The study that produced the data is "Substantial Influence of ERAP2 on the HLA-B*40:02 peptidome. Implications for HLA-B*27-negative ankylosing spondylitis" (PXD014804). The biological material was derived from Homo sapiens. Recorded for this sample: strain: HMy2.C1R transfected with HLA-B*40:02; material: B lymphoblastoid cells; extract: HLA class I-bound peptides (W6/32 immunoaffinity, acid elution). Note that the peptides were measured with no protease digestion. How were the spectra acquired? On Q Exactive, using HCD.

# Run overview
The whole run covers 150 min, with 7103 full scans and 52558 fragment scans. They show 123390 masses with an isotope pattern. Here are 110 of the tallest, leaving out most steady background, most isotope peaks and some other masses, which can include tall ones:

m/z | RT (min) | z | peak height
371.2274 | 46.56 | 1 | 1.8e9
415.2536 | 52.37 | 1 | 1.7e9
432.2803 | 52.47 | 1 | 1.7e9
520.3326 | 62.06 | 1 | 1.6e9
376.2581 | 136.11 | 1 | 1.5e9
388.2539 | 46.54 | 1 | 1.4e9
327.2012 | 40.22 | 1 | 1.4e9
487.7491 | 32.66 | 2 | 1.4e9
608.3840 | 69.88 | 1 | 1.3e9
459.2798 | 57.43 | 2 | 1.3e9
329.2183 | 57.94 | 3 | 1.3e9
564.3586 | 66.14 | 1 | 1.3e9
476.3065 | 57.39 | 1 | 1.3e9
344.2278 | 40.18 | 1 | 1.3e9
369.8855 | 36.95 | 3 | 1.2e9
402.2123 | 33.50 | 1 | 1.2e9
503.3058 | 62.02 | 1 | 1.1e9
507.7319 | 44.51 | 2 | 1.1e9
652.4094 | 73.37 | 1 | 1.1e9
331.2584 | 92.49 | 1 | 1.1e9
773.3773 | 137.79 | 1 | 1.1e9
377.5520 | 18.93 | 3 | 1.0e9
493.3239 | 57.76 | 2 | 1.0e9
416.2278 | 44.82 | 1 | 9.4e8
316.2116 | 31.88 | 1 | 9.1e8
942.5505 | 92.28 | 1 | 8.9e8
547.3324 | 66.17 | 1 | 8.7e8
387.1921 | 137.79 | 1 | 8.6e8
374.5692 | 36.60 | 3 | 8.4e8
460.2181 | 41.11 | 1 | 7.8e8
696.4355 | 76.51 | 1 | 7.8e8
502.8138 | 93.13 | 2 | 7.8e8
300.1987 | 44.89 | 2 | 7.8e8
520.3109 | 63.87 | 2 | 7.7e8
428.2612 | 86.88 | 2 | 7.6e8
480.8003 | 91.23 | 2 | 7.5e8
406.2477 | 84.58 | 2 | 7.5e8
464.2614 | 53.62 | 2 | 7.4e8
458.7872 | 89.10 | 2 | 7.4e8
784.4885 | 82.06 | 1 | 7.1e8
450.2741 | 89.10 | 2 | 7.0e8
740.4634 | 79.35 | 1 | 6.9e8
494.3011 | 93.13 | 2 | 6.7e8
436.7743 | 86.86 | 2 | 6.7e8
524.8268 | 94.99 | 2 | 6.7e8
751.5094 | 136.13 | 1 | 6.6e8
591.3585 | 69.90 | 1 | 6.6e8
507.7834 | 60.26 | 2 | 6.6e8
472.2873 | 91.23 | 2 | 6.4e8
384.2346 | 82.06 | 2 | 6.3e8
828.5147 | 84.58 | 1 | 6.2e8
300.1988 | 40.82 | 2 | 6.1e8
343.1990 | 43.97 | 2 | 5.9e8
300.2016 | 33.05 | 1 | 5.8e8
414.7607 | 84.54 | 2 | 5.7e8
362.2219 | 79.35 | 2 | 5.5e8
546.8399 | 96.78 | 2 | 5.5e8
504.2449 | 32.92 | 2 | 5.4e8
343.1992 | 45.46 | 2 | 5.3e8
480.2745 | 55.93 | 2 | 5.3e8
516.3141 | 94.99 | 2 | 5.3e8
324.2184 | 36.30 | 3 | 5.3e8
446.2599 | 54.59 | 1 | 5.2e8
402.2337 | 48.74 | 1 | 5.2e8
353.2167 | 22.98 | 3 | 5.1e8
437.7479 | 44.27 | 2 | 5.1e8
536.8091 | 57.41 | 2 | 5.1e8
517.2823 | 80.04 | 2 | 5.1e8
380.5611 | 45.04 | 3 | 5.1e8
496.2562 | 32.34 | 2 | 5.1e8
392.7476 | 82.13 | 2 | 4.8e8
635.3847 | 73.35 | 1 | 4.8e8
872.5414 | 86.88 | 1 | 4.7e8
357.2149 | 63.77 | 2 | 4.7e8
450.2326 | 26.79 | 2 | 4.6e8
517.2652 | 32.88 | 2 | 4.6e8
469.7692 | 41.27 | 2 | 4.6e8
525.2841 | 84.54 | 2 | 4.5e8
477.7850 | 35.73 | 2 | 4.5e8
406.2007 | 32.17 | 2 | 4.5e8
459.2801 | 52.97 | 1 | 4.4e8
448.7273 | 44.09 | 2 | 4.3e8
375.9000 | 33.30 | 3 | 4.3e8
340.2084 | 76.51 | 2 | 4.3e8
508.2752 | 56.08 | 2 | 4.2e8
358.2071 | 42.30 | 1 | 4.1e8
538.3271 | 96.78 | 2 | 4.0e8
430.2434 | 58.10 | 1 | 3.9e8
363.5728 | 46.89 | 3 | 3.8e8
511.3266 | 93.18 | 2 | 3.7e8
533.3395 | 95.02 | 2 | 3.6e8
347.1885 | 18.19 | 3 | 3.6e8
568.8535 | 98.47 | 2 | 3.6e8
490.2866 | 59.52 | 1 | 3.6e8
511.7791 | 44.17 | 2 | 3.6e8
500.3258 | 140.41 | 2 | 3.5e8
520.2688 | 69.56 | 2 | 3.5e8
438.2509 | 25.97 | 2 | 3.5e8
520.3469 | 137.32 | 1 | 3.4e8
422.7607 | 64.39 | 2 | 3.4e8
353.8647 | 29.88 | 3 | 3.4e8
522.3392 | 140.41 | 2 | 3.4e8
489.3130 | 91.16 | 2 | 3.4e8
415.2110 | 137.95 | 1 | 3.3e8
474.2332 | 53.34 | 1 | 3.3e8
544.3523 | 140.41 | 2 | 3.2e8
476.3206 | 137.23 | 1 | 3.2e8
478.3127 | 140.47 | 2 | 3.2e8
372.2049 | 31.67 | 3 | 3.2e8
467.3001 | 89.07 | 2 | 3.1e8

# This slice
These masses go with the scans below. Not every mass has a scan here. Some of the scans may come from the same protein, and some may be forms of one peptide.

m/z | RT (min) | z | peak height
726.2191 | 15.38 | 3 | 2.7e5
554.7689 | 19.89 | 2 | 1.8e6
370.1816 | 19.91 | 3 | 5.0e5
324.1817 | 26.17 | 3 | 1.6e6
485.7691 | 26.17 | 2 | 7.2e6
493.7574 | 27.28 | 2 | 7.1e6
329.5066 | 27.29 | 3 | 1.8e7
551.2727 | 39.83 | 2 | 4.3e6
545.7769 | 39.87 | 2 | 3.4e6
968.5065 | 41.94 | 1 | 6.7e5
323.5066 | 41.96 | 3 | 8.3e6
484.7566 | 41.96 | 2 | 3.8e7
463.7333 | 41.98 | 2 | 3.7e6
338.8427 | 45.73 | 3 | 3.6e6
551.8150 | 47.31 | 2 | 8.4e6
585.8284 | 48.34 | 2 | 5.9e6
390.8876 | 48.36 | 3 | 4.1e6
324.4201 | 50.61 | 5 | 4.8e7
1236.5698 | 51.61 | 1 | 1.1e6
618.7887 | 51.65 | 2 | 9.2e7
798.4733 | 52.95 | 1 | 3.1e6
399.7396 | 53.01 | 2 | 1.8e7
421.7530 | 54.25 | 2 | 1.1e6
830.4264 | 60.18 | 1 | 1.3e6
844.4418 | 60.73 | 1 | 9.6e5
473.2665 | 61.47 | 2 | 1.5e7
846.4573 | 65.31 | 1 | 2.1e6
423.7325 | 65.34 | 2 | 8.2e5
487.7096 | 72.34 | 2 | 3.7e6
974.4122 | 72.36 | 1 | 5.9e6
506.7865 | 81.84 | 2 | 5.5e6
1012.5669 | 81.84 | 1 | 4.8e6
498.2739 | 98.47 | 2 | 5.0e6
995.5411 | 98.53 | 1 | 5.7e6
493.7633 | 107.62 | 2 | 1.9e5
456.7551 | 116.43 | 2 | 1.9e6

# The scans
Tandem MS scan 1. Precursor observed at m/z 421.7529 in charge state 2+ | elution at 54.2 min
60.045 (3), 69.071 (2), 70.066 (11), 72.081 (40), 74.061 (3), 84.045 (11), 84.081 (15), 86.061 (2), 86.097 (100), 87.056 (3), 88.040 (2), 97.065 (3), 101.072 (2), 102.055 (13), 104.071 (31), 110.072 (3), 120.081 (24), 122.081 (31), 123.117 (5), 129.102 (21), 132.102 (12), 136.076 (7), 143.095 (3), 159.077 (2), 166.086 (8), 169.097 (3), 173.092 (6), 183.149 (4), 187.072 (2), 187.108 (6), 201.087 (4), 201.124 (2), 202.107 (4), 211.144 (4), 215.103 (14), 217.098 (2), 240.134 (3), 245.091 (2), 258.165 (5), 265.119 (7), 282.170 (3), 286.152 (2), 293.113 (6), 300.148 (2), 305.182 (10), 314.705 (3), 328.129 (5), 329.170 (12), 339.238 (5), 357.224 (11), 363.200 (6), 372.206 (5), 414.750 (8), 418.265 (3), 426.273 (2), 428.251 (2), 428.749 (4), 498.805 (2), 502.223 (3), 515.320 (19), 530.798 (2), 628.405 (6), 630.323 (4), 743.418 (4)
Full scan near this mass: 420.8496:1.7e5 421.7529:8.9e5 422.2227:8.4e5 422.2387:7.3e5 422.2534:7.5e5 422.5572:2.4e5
Peptide candidates:
1. VDLPIKSA: 98%
Source protein: Protein transport protein Sec61 subunit alpha isoform 1 (SEC61A1, P61619) (or a close relative)
Fragment assignments: 305.182 [y3 +KSA], 418.265 [y4 +I], 515.320 [y5 +P], 258.165 [y5^2], 628.405 [y6 +L], 314.705 [y6^2], 743.418 [y7 +D], 215.103 [b2 +VD], 159.077 [y2-H2O], 201.124 [y4-NH3^2], 187.108 [a2], 183.149 [internal-LP-CO], 211.144 [internal-LP], 339.238 [internal-PIK], 426.273 [internal-PIKS], 60.045 [immonium S], 70.066 [immonium P], 72.081 [immonium V], 84.081 [immonium K-NH3], 86.097 [immonium L/I], 88.040 [immonium D]

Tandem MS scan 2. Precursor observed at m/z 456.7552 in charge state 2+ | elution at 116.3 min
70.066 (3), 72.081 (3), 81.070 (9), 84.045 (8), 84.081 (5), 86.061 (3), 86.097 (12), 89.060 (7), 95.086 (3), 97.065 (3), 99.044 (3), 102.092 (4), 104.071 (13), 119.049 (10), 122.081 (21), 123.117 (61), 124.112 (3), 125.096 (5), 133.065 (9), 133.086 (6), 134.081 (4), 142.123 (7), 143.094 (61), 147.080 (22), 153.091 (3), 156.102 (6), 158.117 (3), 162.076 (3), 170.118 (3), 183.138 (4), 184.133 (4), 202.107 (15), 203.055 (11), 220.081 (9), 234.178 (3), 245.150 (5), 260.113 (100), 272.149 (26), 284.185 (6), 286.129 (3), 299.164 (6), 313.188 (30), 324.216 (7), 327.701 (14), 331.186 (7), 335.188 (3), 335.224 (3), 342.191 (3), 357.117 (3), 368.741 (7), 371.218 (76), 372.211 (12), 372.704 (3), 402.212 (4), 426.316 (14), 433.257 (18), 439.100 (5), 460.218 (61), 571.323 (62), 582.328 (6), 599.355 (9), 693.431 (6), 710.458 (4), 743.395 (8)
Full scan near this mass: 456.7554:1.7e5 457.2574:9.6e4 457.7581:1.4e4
Peptide candidates: not identified

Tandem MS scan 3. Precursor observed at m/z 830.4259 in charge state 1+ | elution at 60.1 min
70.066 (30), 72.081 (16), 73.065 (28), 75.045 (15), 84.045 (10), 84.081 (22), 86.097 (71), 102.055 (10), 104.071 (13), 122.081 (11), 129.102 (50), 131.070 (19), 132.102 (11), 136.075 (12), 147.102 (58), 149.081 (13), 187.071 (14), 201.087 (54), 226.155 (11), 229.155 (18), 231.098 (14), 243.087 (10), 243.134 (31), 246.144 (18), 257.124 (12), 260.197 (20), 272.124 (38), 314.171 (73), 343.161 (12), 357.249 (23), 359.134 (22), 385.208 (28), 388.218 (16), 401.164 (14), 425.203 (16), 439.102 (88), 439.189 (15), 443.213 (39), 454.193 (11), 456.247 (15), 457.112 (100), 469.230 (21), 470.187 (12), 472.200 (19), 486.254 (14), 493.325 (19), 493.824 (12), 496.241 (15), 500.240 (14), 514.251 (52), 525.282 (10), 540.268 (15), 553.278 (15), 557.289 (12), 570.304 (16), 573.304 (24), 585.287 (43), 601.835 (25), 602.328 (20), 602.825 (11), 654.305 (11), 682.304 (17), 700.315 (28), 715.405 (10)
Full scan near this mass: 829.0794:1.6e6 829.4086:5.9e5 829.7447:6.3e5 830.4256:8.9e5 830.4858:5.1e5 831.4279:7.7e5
Peptide candidates:
1. AELEAANL: 99%
Source protein: Homeobox protein HMX3 (HMX3, A6NHT5)
Fragment assignments: 132.102 [y1 +L], 246.144 [y2 +N], 388.218 [y4 +AA], 201.087 [b2 +AE], 314.171 [b3 +L], 443.213 [b4 +E], 514.251 [b5 +A], 585.287 [b6 +A], 500.240 [y5-NH3], 425.203 [b4-H2O], 496.241 [b5-H2O], 682.304 [b7-NH3], 486.254 [a5], 557.289 [a6], 257.124 [internal-AAN], 272.124 [internal-EAA], 385.208 [internal-LEAA], 84.045 [immonium E-H2O], 86.097 [immonium L/I], 102.055 [immonium E]

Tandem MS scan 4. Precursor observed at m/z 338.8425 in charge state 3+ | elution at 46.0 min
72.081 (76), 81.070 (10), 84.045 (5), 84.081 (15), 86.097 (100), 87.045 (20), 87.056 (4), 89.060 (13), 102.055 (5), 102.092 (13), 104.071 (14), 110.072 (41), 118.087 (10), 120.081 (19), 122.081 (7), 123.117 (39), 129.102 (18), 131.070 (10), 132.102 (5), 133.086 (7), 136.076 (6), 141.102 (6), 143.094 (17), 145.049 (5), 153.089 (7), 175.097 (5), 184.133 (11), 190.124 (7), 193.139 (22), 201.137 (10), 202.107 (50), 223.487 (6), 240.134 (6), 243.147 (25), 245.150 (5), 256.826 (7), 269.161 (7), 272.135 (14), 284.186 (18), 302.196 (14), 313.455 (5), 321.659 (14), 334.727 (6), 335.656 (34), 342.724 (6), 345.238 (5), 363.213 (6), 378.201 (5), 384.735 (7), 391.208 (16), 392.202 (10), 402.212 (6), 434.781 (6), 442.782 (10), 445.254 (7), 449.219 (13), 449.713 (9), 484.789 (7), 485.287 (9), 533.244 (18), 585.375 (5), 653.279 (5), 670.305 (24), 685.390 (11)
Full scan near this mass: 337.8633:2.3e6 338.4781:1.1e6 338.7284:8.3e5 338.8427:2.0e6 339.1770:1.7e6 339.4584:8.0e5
Peptide candidates:
1. RDFNHINV: 95%
Source protein: Large ribosomal subunit protein uL6 (RPL9, P32969)
Fragment assignments: 118.087 [y1 +V], 272.135 [b2 +RD], 533.244 [b4 +FN], 670.305 [b5 +H], 335.656 [b5^2], 392.202 [b6^2 +I], 449.219 [b7^2 +N], 653.279 [b5-NH3], 391.208 [a3], 72.081 [immonium V], 86.097 [immonium L/I], 87.056 [immonium N], 110.072 [immonium H], 120.081 [immonium F]

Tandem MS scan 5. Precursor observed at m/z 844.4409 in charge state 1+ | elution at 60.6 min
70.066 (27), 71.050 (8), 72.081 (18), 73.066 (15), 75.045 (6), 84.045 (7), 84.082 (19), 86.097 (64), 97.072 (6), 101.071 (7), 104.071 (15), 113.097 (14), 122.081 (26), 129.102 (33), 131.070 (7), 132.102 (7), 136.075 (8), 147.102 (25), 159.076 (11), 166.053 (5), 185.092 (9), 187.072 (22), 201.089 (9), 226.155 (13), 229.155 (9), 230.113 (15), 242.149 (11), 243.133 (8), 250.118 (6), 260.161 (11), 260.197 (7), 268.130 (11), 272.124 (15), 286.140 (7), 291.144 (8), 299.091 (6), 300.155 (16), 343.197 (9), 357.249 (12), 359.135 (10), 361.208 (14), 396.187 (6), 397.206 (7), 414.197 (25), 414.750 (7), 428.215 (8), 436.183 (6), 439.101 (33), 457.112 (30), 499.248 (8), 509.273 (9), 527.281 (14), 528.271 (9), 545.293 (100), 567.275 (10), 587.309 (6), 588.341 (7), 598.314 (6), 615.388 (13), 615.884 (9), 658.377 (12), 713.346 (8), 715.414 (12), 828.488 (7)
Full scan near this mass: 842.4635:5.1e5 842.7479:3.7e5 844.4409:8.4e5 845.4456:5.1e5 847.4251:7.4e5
Peptide candidates:
1. ADLPSTQL: 99%
Source protein: Dedicator of cytokinesis protein 8 (DOCK8, Q8NF50)
Fragment assignments: 132.102 [y1 +L], 260.161 [y2 +Q], 361.208 [y3 +T], 545.293 [y5 +PS], 658.377 [y6 +L], 187.072 [b2 +AD], 300.155 [b3 +L], 397.206 [b4 +P], 713.346 [b7 +STQ], 242.149 [y2-H2O], 343.197 [y3-H2O], 527.281 [y5-H2O], 528.271 [y5-NH3], 567.275 [b6-H2O], 159.076 [a2], 268.130 [internal-PST-H2O], 286.140 [internal-PST], 414.197 [internal-PSTQ], 70.066 [immonium P], 84.045 [immonium Q-NH3], 86.097 [immonium L/I], 101.071 [immonium Q]

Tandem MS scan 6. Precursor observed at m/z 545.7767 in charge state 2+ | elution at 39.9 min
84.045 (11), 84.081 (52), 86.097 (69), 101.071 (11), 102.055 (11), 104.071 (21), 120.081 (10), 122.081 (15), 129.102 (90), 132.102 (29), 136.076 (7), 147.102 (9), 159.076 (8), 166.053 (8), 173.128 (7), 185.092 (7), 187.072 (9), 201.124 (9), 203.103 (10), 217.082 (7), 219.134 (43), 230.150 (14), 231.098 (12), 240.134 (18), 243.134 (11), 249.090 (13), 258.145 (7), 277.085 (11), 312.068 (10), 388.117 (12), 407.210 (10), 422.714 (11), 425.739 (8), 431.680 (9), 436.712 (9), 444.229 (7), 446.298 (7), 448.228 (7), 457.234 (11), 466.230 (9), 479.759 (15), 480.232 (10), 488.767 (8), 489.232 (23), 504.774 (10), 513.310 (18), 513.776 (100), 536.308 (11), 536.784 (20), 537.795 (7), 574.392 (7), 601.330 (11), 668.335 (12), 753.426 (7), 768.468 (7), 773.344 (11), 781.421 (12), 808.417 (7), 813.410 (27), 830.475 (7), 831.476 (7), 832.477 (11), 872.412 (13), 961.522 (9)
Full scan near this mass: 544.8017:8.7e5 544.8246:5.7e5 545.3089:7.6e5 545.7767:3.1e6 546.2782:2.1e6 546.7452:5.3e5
Peptide candidates:
1. [-17.0265]-QEM[+15.9949]EKKVSL: 99%
Source protein: BBSome complex member BBS4 (BBS4, Q96RK4)
Fragment assignments: 132.102 [y1 +L], 219.134 [y2 +S], 446.298 [y4 +KV], 574.392 [y5 +K], 425.739 [y7^2 +M[+15.9949]E], 388.117 [b3 +[-17.0265]-QEM[+15.9949]], 773.344 [b6 +EKK], 872.412 [b7 +V], 436.712 [b7^2], 480.232 [b8^2 +S], 201.124 [y2-H2O], 808.417 [b7-CH4SO], 84.045 [a1], 513.776 [prec-CH4SO^2], 84.081 [immonium K-NH3], 86.097 [immonium L/I], 101.071 [immonium Q], 102.055 [immonium E]

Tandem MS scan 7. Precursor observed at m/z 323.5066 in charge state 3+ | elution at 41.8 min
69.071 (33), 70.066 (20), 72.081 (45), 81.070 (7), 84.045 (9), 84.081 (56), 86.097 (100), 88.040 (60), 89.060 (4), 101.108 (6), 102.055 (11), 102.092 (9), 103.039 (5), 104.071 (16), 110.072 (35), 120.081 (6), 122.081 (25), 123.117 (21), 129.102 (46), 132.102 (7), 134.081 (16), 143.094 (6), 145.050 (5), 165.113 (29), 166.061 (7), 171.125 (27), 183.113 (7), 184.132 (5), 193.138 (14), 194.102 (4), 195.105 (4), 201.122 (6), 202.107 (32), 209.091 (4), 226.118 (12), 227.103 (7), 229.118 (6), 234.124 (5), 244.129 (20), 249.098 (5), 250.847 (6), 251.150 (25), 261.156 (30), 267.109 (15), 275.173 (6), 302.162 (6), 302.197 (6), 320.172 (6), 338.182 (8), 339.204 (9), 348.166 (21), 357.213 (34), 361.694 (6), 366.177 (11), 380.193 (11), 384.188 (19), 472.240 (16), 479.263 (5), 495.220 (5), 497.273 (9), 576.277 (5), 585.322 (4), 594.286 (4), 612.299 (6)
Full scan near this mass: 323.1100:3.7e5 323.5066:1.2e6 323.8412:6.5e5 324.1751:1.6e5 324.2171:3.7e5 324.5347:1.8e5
Peptide candidates:
1. KDIDIHEV: 99%
Source protein: Heterogeneous nuclear ribonucleoprotein U (HNRNPU, Q00839)
Fragment assignments: 384.188 [y3 +HEV], 497.273 [y4 +I], 612.299 [y5 +D], 244.129 [b2 +KD], 357.213 [b3 +I], 472.240 [b4 +D], 585.322 [b5 +I], 361.694 [b6^2 +H], 229.118 [y2-H2O], 366.177 [y3-H2O], 479.263 [y4-H2O], 594.286 [y5-H2O], 226.118 [b2-H2O], 227.103 [b2-NH3], 339.204 [b3-H2O], 101.108 [a1], 380.193 [internal-IHE], 495.220 [internal-DIHE], 72.081 [immonium V], 84.045 [immonium E-H2O], 84.081 [immonium K-NH3], 86.097 [immonium L/I], 88.040 [immonium D], 102.055 [immonium E], 110.072 [immonium H]

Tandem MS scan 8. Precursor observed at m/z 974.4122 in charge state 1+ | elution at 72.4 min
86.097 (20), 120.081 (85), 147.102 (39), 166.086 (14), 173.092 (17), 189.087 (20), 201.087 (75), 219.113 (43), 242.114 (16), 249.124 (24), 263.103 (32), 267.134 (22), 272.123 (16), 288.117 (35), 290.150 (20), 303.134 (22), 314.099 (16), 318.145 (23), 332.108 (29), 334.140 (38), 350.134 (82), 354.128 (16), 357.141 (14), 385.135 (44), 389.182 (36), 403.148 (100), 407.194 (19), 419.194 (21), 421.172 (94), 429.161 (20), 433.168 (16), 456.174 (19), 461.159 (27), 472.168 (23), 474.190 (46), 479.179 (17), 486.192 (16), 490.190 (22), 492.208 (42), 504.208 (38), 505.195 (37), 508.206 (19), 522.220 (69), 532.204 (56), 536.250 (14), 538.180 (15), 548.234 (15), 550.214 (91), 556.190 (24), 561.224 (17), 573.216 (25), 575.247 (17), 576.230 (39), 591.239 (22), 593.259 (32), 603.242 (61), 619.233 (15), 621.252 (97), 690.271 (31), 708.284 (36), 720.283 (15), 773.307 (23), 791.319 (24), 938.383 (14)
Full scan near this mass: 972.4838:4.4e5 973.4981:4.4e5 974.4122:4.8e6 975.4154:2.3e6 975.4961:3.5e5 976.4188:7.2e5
Peptide candidates:
1. AESDFASTF: 99%
Source protein: COP9 signalosome complex subunit 7a (COPS7A, Q9UBW8)
Fragment assignments: 166.086 [y1 +F], 267.134 [y2 +T], 201.087 [b2 +AE], 288.117 [b3 +S], 403.148 [b4 +D], 550.214 [b5 +F], 621.252 [b6 +A], 708.284 [b7 +S], 249.124 [y2-H2O], 407.194 [y4-H2O], 385.135 [b4-H2O], 532.204 [b5-H2O], 603.242 [b6-H2O], 690.271 [b7-H2O], 791.319 [b8-H2O], 173.092 [a2], 522.220 [a5], 593.259 [a6], 314.099 [internal-ESD-H2O], 332.108 [internal-ESD], 334.140 [internal-DFA], 350.134 [internal-SDF], 421.172 [internal-SDFA], 479.179 [internal-ESDF], 120.081 [immonium F]

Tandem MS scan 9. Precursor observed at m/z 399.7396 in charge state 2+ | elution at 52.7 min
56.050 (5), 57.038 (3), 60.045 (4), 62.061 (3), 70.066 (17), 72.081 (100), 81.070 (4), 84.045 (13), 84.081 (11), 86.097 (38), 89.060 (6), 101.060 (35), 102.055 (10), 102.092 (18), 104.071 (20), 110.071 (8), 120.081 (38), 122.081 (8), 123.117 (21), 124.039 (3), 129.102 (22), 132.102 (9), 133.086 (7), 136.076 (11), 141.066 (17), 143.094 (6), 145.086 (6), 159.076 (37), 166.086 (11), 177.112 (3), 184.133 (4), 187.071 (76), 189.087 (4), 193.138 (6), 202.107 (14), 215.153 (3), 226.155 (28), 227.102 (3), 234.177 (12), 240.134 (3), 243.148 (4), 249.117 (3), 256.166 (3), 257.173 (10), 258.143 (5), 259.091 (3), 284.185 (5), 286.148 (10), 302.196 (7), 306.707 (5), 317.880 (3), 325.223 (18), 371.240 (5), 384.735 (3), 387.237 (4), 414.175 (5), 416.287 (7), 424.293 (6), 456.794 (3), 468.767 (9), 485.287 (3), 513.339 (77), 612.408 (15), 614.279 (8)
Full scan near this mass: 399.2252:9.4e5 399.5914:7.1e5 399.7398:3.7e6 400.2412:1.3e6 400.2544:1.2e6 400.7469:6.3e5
Peptide candidates:
1. GEVPKVGL: 95%
Source protein: CDK5 regulatory subunit-associated protein 2 (CDK5RAP2, Q96SN8)
Fragment assignments: 132.102 [y1 +L], 416.287 [y4 +KVG], 513.339 [y5 +P], 257.173 [y5^2], 612.408 [y6 +V], 306.707 [y6^2], 187.071 [b2 +GE], 159.076 [a2], 258.143 [a3], 226.155 [internal-PK], 325.223 [internal-VPK], 424.293 [internal-VPKV], 70.066 [immonium P], 72.081 [immonium V], 84.045 [immonium E-H2O], 84.081 [immonium K-NH3], 86.097 [immonium L/I], 102.055 [immonium E]

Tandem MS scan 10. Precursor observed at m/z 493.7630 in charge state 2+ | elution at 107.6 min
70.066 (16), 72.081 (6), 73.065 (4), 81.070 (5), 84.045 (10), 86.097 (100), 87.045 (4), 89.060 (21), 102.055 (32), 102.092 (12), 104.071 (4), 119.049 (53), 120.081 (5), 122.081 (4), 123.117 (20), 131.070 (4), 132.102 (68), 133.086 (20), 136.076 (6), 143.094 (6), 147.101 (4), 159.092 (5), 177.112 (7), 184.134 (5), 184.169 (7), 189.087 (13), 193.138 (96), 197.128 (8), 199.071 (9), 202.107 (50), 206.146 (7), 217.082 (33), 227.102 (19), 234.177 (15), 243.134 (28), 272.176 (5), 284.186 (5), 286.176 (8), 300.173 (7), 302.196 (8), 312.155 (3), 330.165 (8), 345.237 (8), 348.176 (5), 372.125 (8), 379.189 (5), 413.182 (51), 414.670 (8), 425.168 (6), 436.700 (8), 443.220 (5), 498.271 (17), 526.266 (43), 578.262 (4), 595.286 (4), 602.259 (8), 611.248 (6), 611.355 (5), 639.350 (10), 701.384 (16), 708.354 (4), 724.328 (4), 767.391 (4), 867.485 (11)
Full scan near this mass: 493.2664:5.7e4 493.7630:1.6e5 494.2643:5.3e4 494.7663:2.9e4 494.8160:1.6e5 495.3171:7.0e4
Peptide candidates:
1. PEWIISEL: 95%
Source protein: Long-chain-fatty-acid--CoA ligase 5 (ACSL5, Q9ULC5)
Fragment assignments: 132.102 [y1 +L], 348.176 [y3 +SE], 227.102 [b2 +PE], 413.182 [b3 +W], 526.266 [b4 +I], 639.350 [b5 +I], 243.134 [y2-H2O], 330.165 [y3-H2O], 498.271 [a4], 611.355 [a5], 70.066 [immonium P], 84.045 [immonium E-H2O], 86.097 [immonium L/I], 102.055 [immonium E], 159.092 [immonium W]

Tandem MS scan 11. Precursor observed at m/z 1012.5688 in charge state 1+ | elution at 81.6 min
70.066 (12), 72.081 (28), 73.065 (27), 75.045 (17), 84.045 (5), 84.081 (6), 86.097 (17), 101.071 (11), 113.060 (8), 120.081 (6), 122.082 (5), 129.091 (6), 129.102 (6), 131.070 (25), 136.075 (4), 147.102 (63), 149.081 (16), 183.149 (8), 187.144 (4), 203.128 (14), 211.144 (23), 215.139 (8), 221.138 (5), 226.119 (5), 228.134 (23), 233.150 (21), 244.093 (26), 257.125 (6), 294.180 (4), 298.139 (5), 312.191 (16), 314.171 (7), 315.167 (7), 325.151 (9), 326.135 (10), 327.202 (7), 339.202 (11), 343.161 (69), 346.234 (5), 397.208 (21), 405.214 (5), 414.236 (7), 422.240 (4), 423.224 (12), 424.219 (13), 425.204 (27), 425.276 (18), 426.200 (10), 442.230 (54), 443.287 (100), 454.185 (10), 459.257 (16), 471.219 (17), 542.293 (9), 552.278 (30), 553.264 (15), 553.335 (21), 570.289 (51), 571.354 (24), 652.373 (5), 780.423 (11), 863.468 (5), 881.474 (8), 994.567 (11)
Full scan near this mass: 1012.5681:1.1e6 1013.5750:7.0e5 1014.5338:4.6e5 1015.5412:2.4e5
Peptide candidates:
1. QDVVQPLTL: 99%
Source protein: Lipid droplet-regulating VLDL assembly factor AUP1 (AUP1, Q9Y679)
Fragment assignments: 233.150 [y2 +TL], 346.234 [y3 +L], 443.287 [y4 +P], 244.093 [b2 +QD], 343.161 [b3 +V], 442.230 [b4 +V], 570.289 [b5 +Q], 780.423 [b7 +PL], 881.474 [b8 +T], 215.139 [y2-H2O], 425.276 [y4-H2O], 553.335 [y5-H2O], 424.219 [b4-H2O], 425.204 [b4-NH3], 552.278 [b5-H2O], 553.264 [b5-NH3], 863.468 [b8-H2O], 101.071 [a1], 315.167 [a3], 414.236 [a4], 542.293 [a5], 183.149 [internal-PL-CO], 211.144 [internal-PL], 226.119 [internal-QP], 228.134 [internal-VQ], 294.180 [internal-PLT-H2O], 312.191 [internal-PLT], 314.171 [internal-DVV], 327.202 [internal-VVQ], 339.202 [internal-QPL], 70.066 [immonium P], 72.081 [immonium V], 84.045 [immonium Q-NH3], 86.097 [immonium L/I]

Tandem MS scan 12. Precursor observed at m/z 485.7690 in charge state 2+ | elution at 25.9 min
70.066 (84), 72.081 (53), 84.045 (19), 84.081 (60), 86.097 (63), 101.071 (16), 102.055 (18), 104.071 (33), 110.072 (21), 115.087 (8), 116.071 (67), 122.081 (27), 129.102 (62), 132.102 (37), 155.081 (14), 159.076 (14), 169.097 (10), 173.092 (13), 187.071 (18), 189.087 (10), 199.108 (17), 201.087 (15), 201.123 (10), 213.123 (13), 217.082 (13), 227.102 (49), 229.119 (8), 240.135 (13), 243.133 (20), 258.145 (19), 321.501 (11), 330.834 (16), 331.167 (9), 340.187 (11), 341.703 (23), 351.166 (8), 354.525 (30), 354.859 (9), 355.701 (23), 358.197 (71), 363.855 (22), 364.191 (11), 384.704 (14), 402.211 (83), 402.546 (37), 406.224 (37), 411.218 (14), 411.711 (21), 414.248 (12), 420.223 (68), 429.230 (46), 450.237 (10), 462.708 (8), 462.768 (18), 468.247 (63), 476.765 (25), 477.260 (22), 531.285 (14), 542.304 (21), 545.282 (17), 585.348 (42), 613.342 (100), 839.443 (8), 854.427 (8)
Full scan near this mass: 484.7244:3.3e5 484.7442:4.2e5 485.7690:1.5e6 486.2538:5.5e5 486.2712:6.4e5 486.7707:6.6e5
Peptide candidates:
1. REKQAPEL: 98%
Source protein: DNA fragmentation factor subunit alpha (DFFA, O00273)
Fragment assignments: 132.102 [y1 +L], 358.197 [y3 +PE], 429.230 [y4 +A], 414.248 [b3 +REK], 542.304 [b4 +Q], 613.342 [b5 +A], 355.701 [b6^2 +P], 839.443 [b7 +E], 420.223 [b7^2], 243.133 [y2-H2O], 340.187 [y3-H2O], 411.711 [b7-NH3^2], 585.348 [a5], 476.765 [prec-H2O^2], 477.260 [prec-NH3^2], 70.066 [immonium P], 84.045 [immonium E-H2O], 84.081 [immonium K-NH3], 86.097 [immonium L/I], 101.071 [immonium Q], 102.055 [immonium E]

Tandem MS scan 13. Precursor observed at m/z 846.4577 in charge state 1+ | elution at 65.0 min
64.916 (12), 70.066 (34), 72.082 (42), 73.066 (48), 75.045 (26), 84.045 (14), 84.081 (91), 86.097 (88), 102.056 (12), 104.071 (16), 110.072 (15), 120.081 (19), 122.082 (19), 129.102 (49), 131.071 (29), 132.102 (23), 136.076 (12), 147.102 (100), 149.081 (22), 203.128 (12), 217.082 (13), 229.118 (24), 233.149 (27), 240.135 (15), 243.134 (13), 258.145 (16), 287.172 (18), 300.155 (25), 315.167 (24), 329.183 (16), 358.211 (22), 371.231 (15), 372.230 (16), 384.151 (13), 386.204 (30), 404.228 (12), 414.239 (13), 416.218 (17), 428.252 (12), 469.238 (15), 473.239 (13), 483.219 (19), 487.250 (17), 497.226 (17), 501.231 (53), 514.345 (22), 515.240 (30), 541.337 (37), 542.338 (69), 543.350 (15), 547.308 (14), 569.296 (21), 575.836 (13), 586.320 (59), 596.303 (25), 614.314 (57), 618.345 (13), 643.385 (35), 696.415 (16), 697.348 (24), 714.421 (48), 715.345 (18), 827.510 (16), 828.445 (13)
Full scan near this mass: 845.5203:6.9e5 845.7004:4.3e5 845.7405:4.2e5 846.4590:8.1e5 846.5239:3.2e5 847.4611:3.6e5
Peptide candidates:
1. VEASGGITL: 95%
Source protein: Nicotinate-nucleotide pyrophosphorylase [carboxylating] (QPRT, Q15274)
Fragment assignments: 132.102 [y1 +L], 233.149 [y2 +T], 547.308 [y6], 618.345 [y7 +A], 229.118 [b2 +VE], 300.155 [b3 +A], 501.231 [b6 +SGG], 614.314 [b7 +I], 483.219 [b6-H2O], 596.303 [b7-H2O], 697.348 [b8-H2O], 473.239 [a6], 586.320 [a7], 828.445 [prec-H2O], 315.167 [internal-SGGI], 329.183 [internal-GGIT], 72.082 [immonium V], 84.045 [immonium E-H2O], 86.097 [immonium L/I], 102.056 [immonium E]

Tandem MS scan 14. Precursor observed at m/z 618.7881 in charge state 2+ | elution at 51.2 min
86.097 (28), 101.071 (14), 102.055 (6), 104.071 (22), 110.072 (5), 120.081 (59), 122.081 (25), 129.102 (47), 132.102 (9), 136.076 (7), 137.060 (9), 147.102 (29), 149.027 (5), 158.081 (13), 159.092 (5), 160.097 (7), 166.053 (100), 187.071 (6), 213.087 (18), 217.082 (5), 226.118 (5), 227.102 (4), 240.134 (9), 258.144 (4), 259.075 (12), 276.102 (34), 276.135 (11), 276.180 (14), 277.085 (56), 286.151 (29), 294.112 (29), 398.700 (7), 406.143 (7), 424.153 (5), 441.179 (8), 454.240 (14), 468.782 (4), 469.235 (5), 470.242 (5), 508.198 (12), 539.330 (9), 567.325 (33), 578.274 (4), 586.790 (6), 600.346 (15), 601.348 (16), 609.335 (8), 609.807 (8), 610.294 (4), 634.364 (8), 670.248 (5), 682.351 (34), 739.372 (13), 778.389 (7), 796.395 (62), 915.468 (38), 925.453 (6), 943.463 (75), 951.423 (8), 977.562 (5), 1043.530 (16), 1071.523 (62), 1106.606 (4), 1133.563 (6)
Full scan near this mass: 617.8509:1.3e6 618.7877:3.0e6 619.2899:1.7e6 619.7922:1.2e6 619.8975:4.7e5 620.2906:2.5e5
Peptide candidates:
1. REPALDGGFQM[+15.9949]: 99%
Source protein: EP300-interacting inhibitor of differentiation 1 (EID1, Q9Y6B2)
Fragment assignments: 166.053 [y1 +M[+15.9949]], 294.112 [y2 +Q], 441.179 [y3 +F], 670.248 [y6 +DGG], 951.423 [y9 +PAL], 286.151 [b2 +RE], 454.240 [b4 +PA], 567.325 [b5 +L], 682.351 [b6 +D], 739.372 [b7 +G], 796.395 [b8 +G], 398.700 [b8^2], 943.463 [b9 +F], 1071.523 [b10 +Q], 276.102 [y2-H2O], 277.085 [y2-NH3], 424.153 [y3-NH3], 778.389 [b8-H2O], 925.453 [b9-H2O], 539.330 [a5], 915.468 [a9], 1043.530 [a10], 586.790 [prec-CH4SO^2], 227.102 [internal-EP], 276.135 [internal-FQ], 86.097 [immonium L/I], 101.071 [immonium Q], 102.055 [immonium E], 120.081 [immonium F]

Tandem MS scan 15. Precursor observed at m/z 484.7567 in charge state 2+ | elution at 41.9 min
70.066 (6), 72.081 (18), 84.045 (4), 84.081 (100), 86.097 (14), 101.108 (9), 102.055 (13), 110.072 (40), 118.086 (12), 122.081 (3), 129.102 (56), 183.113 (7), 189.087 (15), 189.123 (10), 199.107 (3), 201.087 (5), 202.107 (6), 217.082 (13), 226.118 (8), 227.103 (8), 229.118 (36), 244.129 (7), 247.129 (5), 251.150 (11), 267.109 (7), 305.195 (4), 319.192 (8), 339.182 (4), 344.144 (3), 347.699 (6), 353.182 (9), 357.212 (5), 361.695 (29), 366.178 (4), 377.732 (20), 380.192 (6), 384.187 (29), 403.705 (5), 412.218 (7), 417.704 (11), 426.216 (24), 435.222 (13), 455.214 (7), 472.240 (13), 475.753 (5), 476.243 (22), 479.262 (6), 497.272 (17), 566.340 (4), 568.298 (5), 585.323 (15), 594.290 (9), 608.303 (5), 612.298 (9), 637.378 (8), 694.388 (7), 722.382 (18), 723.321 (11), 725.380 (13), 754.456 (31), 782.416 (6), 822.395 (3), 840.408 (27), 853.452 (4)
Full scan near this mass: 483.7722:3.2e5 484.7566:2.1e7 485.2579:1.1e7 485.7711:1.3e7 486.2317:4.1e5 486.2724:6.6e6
Same neutral mass as scan 7, in a different charge state and at about the same time. Recurring here: scan 7's b2, b3, b4, b5, b6^2, y3, y4 and y5.
Peptide candidates:
1. KDIDIHEV: 99%
Source protein: Heterogeneous nuclear ribonucleoprotein U (HNRNPU, Q00839)
Fragment assignments: 118.086 [y1 +V], 247.129 [y2 +E], 384.187 [y3 +H], 497.272 [y4 +I], 612.298 [y5 +D], 725.380 [y6 +I], 840.408 [y7 +D], 244.129 [b2 +KD], 357.212 [b3 +I], 472.240 [b4 +D], 585.323 [b5 +I], 722.382 [b6 +H], 361.695 [b6^2], 426.216 [b7^2 +E], 229.118 [y2-H2O], 366.178 [y3-H2O], 479.262 [y4-H2O], 594.290 [y5-H2O], 822.395 [y7-H2O], 226.118 [b2-H2O], 227.103 [b2-NH3], 455.214 [b4-NH3], 568.298 [b5-NH3], 353.182 [b6-NH3^2], 417.704 [b7-NH3^2], 101.108 [a1], 694.388 [a6], 475.753 [prec-H2O^2], 476.243 [prec-NH3^2], 251.150 [internal-IH], 267.109 [internal-HE], 344.144 [internal-DID], 380.192 [internal-IHE], 72.081 [immonium V], 84.045 [immonium E-H2O], 84.081 [immonium K-NH3], 86.097 [immonium L/I], 102.055 [immonium E], 110.072 [immonium H]

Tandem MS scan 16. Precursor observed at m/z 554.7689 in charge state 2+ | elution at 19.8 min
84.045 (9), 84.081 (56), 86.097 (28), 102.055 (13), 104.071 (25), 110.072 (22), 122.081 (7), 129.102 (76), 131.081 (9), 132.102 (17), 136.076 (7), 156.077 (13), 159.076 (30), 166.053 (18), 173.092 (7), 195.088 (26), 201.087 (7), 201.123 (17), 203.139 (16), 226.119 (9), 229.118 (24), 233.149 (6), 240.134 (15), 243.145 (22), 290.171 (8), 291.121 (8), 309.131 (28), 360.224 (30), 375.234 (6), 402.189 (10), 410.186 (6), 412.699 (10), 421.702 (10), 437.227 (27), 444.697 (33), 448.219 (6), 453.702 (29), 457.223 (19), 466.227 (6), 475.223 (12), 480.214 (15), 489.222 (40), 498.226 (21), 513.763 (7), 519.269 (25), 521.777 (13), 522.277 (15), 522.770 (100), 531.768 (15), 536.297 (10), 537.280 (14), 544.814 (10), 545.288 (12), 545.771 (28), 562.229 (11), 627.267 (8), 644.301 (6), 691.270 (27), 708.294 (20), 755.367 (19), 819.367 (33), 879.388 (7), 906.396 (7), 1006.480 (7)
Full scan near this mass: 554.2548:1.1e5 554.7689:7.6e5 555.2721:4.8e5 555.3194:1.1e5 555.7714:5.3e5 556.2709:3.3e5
Peptide candidates:
1. REM[+15.9949]EEKSAL: 99%
Source protein: IQ calmodulin-binding motif-containing protein 1 (IQCB1, Q15051)
Fragment assignments: 132.102 [y1 +L], 203.139 [y2 +A], 290.171 [y3 +S], 562.229 [b4], 691.270 [b5 +E], 819.367 [b6 +K], 410.186 [b6^2], 906.396 [b7 +S], 453.702 [b7^2], 489.222 [b8^2 +A], 201.123 [y4-NH3^2], 755.367 [b6-CH4SO], 444.697 [b7-H2O^2], 480.214 [b8-H2O^2], 522.770 [prec-CH4SO^2], 84.045 [immonium E-H2O], 84.081 [immonium K-NH3], 86.097 [immonium L/I], 102.055 [immonium E]

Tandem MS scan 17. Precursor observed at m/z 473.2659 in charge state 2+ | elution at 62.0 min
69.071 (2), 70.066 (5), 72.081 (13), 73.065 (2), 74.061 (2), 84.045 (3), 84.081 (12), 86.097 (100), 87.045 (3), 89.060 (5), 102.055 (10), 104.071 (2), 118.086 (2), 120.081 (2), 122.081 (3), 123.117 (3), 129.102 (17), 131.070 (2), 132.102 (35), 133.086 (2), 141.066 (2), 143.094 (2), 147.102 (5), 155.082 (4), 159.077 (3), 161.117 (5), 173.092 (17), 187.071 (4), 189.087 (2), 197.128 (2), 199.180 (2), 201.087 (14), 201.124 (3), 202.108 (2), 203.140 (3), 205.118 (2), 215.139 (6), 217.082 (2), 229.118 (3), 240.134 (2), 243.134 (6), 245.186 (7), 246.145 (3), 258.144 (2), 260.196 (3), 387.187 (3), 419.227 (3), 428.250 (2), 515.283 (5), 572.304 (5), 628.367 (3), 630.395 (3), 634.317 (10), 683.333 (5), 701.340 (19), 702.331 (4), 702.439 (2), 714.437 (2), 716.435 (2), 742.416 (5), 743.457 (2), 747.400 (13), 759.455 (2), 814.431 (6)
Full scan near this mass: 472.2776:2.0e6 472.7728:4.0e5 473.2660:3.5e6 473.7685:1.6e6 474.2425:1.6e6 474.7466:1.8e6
Peptide candidates:
1. GEKSGIEIL: 60%
Source protein: Long-chain-fatty-acid--CoA ligase 5 (ACSL5, Q9ULC5), if the peptide is right
Fragment assignments: 132.102 [y1 +L], 245.186 [y2 +I], 759.455 [y7], 187.071 [b2 +GE], 572.304 [b6], 701.340 [b7 +E], 814.431 [b8 +I], 683.333 [b7-H2O], 159.077 [a2], 215.139 [internal-IE-CO], 240.134 [internal-EK-H2O], 243.134 [internal-IE], 258.144 [internal-EK], 387.187 [internal-SGIE], 84.045 [immonium E-H2O], 84.081 [immonium K-NH3], 86.097 [immonium L/I], 102.055 [immonium E]

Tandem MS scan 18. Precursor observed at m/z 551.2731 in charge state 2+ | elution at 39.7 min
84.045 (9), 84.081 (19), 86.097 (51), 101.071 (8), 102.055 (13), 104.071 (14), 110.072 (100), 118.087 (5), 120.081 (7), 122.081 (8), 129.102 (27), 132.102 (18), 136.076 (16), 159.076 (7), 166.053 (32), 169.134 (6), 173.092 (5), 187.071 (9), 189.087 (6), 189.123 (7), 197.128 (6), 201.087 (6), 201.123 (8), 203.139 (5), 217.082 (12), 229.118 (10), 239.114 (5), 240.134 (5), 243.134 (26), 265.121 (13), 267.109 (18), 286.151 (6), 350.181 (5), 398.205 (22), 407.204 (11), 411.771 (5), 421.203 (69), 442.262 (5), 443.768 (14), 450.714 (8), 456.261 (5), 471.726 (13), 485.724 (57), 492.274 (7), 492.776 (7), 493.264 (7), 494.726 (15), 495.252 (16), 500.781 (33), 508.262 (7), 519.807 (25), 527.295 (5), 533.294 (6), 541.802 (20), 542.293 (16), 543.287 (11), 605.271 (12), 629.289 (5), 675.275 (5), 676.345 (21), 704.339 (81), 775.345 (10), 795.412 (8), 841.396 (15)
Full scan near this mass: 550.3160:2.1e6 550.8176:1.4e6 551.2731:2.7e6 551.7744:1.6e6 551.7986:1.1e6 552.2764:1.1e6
Peptide candidates:
1. RETSMVHEL: 98%
Source protein: Protein transport protein Sec61 subunit alpha isoform 1 (SEC61A1, P61619)
Fragment assignments: 132.102 [y1 +L], 398.205 [y3 +HE], 286.151 [b2 +RE], 605.271 [b5 +TSM], 704.339 [b6 +V], 841.396 [b7 +H], 421.203 [b7^2], 485.724 [b8^2 +E], 243.134 [y2-H2O], 240.134 [y4-H2O^2], 676.345 [a6], 189.087 [internal-TS], 239.114 [internal-HE-CO], 267.109 [internal-HE], 84.045 [immonium E-H2O], 86.097 [immonium L/I], 102.055 [immonium E], 110.072 [immonium H]

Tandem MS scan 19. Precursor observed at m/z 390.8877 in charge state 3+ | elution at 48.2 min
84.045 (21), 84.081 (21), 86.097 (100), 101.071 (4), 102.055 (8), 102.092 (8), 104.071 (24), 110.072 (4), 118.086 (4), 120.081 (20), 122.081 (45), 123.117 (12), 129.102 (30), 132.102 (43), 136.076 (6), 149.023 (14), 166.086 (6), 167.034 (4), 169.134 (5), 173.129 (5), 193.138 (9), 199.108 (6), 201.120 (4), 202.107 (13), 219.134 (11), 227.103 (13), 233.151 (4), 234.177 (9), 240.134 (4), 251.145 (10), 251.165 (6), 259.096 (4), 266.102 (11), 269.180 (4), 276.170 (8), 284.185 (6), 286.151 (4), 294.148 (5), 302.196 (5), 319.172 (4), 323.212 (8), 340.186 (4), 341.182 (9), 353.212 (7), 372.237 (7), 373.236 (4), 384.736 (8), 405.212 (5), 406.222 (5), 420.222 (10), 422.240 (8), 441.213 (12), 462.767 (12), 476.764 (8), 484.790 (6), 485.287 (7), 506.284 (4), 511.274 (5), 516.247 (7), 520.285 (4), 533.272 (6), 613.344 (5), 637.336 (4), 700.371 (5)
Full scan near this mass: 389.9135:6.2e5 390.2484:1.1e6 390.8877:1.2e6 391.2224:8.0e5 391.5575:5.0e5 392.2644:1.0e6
Against scan 12, this peptide measures about 200.12 Da heavier. Recurring here: scan 12's b5, b7^2 and y1.
Peptide candidates:
1. REKQAPELSL: 98%
Source protein: DNA fragmentation factor subunit alpha (DFFA, O00273)
Fragment assignments: 132.102 [y1 +L], 219.134 [y2 +S], 286.151 [b2 +RE], 613.344 [b5 +KQA], 420.222 [b7^2 +PE], 476.764 [b8^2 +L], 520.285 [b9^2 +S], 201.120 [y2-H2O], 511.274 [b9-H2O^2], 340.186 [internal-PEL], 84.045 [immonium E-H2O], 84.081 [immonium K-NH3], 86.097 [immonium L/I], 101.071 [immonium Q], 102.055 [immonium E]

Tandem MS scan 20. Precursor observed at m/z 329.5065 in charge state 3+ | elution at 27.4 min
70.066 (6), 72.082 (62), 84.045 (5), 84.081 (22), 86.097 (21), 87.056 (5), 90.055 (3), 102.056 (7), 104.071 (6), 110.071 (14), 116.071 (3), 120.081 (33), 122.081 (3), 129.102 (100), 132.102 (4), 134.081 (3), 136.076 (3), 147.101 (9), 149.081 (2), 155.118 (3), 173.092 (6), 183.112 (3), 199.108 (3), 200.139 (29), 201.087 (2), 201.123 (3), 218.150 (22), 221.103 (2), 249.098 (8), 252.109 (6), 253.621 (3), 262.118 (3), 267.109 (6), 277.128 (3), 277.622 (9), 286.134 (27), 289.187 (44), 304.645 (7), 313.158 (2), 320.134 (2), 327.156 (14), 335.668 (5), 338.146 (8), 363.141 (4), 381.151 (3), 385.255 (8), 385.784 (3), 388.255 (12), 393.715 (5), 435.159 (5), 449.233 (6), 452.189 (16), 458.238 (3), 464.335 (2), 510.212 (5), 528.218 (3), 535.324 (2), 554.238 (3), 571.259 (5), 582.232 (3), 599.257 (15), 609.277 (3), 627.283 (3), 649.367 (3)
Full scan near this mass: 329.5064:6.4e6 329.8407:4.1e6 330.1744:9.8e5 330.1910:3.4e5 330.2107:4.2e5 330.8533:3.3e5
Peptide candidates:
1. AEHNFVAKA: 99%
Source protein: C-type lectin domain family 17, member A (CLEC17A, Q6ZS10)
Fragment assignments: 90.055 [y1 +A], 218.150 [y2 +K], 289.187 [y3 +A], 388.255 [y4 +V], 535.324 [y5 +F], 649.367 [y6 +N], 393.715 [y7^2 +H], 458.238 [y8^2 +E], 201.087 [b2 +AE], 338.146 [b3 +H], 452.189 [b4 +N], 599.257 [b5 +F], 449.233 [b8^2 +VAK], 200.139 [y2-H2O], 201.123 [y2-NH3], 320.134 [b3-H2O], 435.159 [b4-NH3], 582.232 [b5-NH3], 173.092 [a2], 571.259 [a5], 249.098 [internal-EH-H2O], 252.109 [internal-HN], 262.118 [internal-NF], 267.109 [internal-EH], 363.141 [internal-EHN-H2O], 381.151 [internal-EHN], 528.218 [internal-EHNF], 72.082 [immonium V], 84.045 [immonium E-H2O], 84.081 [immonium K-NH3], 87.056 [immonium N], 102.056 [immonium E], 110.071 [immonium H], 120.081 [immonium F]

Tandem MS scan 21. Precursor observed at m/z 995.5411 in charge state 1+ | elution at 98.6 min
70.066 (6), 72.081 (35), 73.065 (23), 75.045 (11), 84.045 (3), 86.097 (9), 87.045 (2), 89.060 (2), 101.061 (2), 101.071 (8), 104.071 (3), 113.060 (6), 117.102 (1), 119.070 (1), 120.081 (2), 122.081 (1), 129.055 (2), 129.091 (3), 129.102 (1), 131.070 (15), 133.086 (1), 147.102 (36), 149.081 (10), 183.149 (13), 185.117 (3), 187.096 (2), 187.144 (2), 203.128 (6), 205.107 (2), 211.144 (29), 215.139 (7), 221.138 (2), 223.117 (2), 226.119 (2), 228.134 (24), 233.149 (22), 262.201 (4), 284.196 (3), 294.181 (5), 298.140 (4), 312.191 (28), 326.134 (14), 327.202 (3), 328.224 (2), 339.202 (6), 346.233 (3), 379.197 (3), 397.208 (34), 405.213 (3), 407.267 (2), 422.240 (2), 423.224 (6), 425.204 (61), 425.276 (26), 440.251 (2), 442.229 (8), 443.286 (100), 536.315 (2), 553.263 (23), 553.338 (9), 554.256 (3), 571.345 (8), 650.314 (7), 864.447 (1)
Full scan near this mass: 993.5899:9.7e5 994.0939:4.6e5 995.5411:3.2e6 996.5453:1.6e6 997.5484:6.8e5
Relative to scan 11, this peptide measures about 17.03 Da lighter. The peaks in common include scan 11's y2, y3 and y4. Shifted by that mass: scan 11's b3 to 326.134, b4 to 425.204, b5 to 553.263, b8 to 864.447.
Peptide candidates:
1. [-17.0265]-QDVVQPLTL: 99%
Source protein: Lipid droplet-regulating VLDL assembly factor AUP1 (AUP1, Q9Y679)
Fragment assignments: 233.149 [y2 +TL], 346.233 [y3 +L], 443.286 [y4 +P], 571.345 [y5 +Q], 326.134 [b3 +[-17.0265]-QDV], 425.204 [b4 +V], 553.263 [b5 +Q], 650.314 [b6 +P], 864.447 [b8 +LT], 215.139 [y2-H2O], 328.224 [y3-H2O], 425.276 [y4-H2O], 553.338 [y5-H2O], 84.045 [a1], 298.140 [a3], 397.208 [a4], 183.149 [internal-PL-CO], 211.144 [internal-PL], 226.119 [internal-QP], 228.134 [internal-VQ], 294.181 [internal-PLT-H2O], 312.191 [internal-PLT], 327.202 [internal-VVQ], 339.202 [internal-QPL], 440.251 [internal-QPLT], 442.229 [internal-DVVQ], 70.066 [immonium P], 72.081 [immonium V], 86.097 [immonium L/I], 101.071 [immonium Q]

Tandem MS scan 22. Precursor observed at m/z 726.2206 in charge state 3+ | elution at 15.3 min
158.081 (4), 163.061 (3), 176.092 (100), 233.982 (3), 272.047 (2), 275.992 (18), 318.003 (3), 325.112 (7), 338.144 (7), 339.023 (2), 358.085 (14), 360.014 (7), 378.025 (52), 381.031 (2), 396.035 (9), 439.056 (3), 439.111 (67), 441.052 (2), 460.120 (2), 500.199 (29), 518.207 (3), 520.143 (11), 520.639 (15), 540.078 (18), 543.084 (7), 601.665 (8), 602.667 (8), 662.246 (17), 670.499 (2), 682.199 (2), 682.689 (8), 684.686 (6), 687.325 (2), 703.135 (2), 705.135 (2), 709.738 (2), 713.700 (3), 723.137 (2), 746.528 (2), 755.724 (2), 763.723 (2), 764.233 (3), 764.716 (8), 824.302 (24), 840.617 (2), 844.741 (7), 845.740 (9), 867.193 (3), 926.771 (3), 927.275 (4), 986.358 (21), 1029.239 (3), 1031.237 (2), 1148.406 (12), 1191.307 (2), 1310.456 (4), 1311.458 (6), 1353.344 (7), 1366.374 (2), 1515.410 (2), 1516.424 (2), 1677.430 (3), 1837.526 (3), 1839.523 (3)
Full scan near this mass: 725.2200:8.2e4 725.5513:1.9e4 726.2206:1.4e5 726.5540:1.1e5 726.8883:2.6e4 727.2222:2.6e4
Peptide candidates: unassigned

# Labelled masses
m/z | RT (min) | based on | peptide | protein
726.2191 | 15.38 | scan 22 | unassigned | -
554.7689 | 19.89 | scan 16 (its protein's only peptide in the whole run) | REM[+15.9949]EEKSAL | IQCB1 (rests on one peptide)
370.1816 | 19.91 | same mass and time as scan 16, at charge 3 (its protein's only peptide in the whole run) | REM[+15.9949]EEKSAL | IQCB1 (rests on one peptide)
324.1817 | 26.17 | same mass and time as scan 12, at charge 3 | REKQAPEL | DFFA
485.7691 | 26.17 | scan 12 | REKQAPEL | DFFA
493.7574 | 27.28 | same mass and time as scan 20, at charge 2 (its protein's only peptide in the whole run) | AEHNFVAKA | CLEC17A (rests on one peptide)
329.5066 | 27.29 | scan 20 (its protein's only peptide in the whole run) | AEHNFVAKA | CLEC17A (rests on one peptide)
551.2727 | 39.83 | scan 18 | RETSMVHEL | SEC61A1
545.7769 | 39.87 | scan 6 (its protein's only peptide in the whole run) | [-17.0265]-QEM[+15.9949]EKKVSL | BBS4 (rests on one peptide)
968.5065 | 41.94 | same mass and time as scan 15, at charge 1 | KDIDIHEV | HNRNPU
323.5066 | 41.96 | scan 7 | KDIDIHEV | HNRNPU
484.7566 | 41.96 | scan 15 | KDIDIHEV | HNRNPU
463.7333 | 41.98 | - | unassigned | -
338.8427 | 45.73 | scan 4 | RDFNHINV | RPL9
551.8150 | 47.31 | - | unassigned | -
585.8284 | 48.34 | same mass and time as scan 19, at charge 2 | REKQAPELSL | DFFA
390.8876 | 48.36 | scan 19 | REKQAPELSL | DFFA
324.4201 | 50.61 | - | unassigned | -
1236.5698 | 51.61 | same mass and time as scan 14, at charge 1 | REPALDGGFQM[+15.9949] | EID1
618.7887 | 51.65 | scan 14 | REPALDGGFQM[+15.9949] | EID1
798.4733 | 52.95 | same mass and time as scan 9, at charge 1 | GEVPKVGL | CDK5RAP2
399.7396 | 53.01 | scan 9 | GEVPKVGL | CDK5RAP2
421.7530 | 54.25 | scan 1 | VDLPIKSA | SEC61A1 (or a close relative)
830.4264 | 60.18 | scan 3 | AELEAANL | HMX3
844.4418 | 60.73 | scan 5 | ADLPSTQL | DOCK8
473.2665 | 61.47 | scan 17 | GEKSGIEIL (uncertain) | ACSL5, if the peptide is right
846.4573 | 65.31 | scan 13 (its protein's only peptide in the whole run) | VEASGGITL | QPRT (rests on one peptide)
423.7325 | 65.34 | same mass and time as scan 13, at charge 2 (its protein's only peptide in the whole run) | VEASGGITL | QPRT (rests on one peptide)
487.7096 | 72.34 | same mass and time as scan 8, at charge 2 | AESDFASTF | COPS7A
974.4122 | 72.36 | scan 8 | AESDFASTF | COPS7A
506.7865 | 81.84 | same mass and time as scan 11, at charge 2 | QDVVQPLTL | AUP1
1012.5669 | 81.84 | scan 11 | QDVVQPLTL | AUP1
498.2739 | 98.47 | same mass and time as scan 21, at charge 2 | [-17.0265]-QDVVQPLTL | AUP1
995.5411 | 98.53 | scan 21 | [-17.0265]-QDVVQPLTL | AUP1
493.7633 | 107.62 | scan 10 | PEWIISEL | ACSL5
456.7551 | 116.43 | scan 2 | unassigned | -

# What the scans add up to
- Scans 1 and 18: 2 peptides of Protein transport protein Sec61 subunit alpha isoform 1 (SEC61A1, P61619). These scans cover residues 263-270 and 405-413 of its 476 residues. 1 of the peptides could also come from a close relative.
- Scans 12 and 19: 2 peptides of DNA fragmentation factor subunit alpha (DFFA, O00273). These scans cover residues 246-255 of its 331 residues.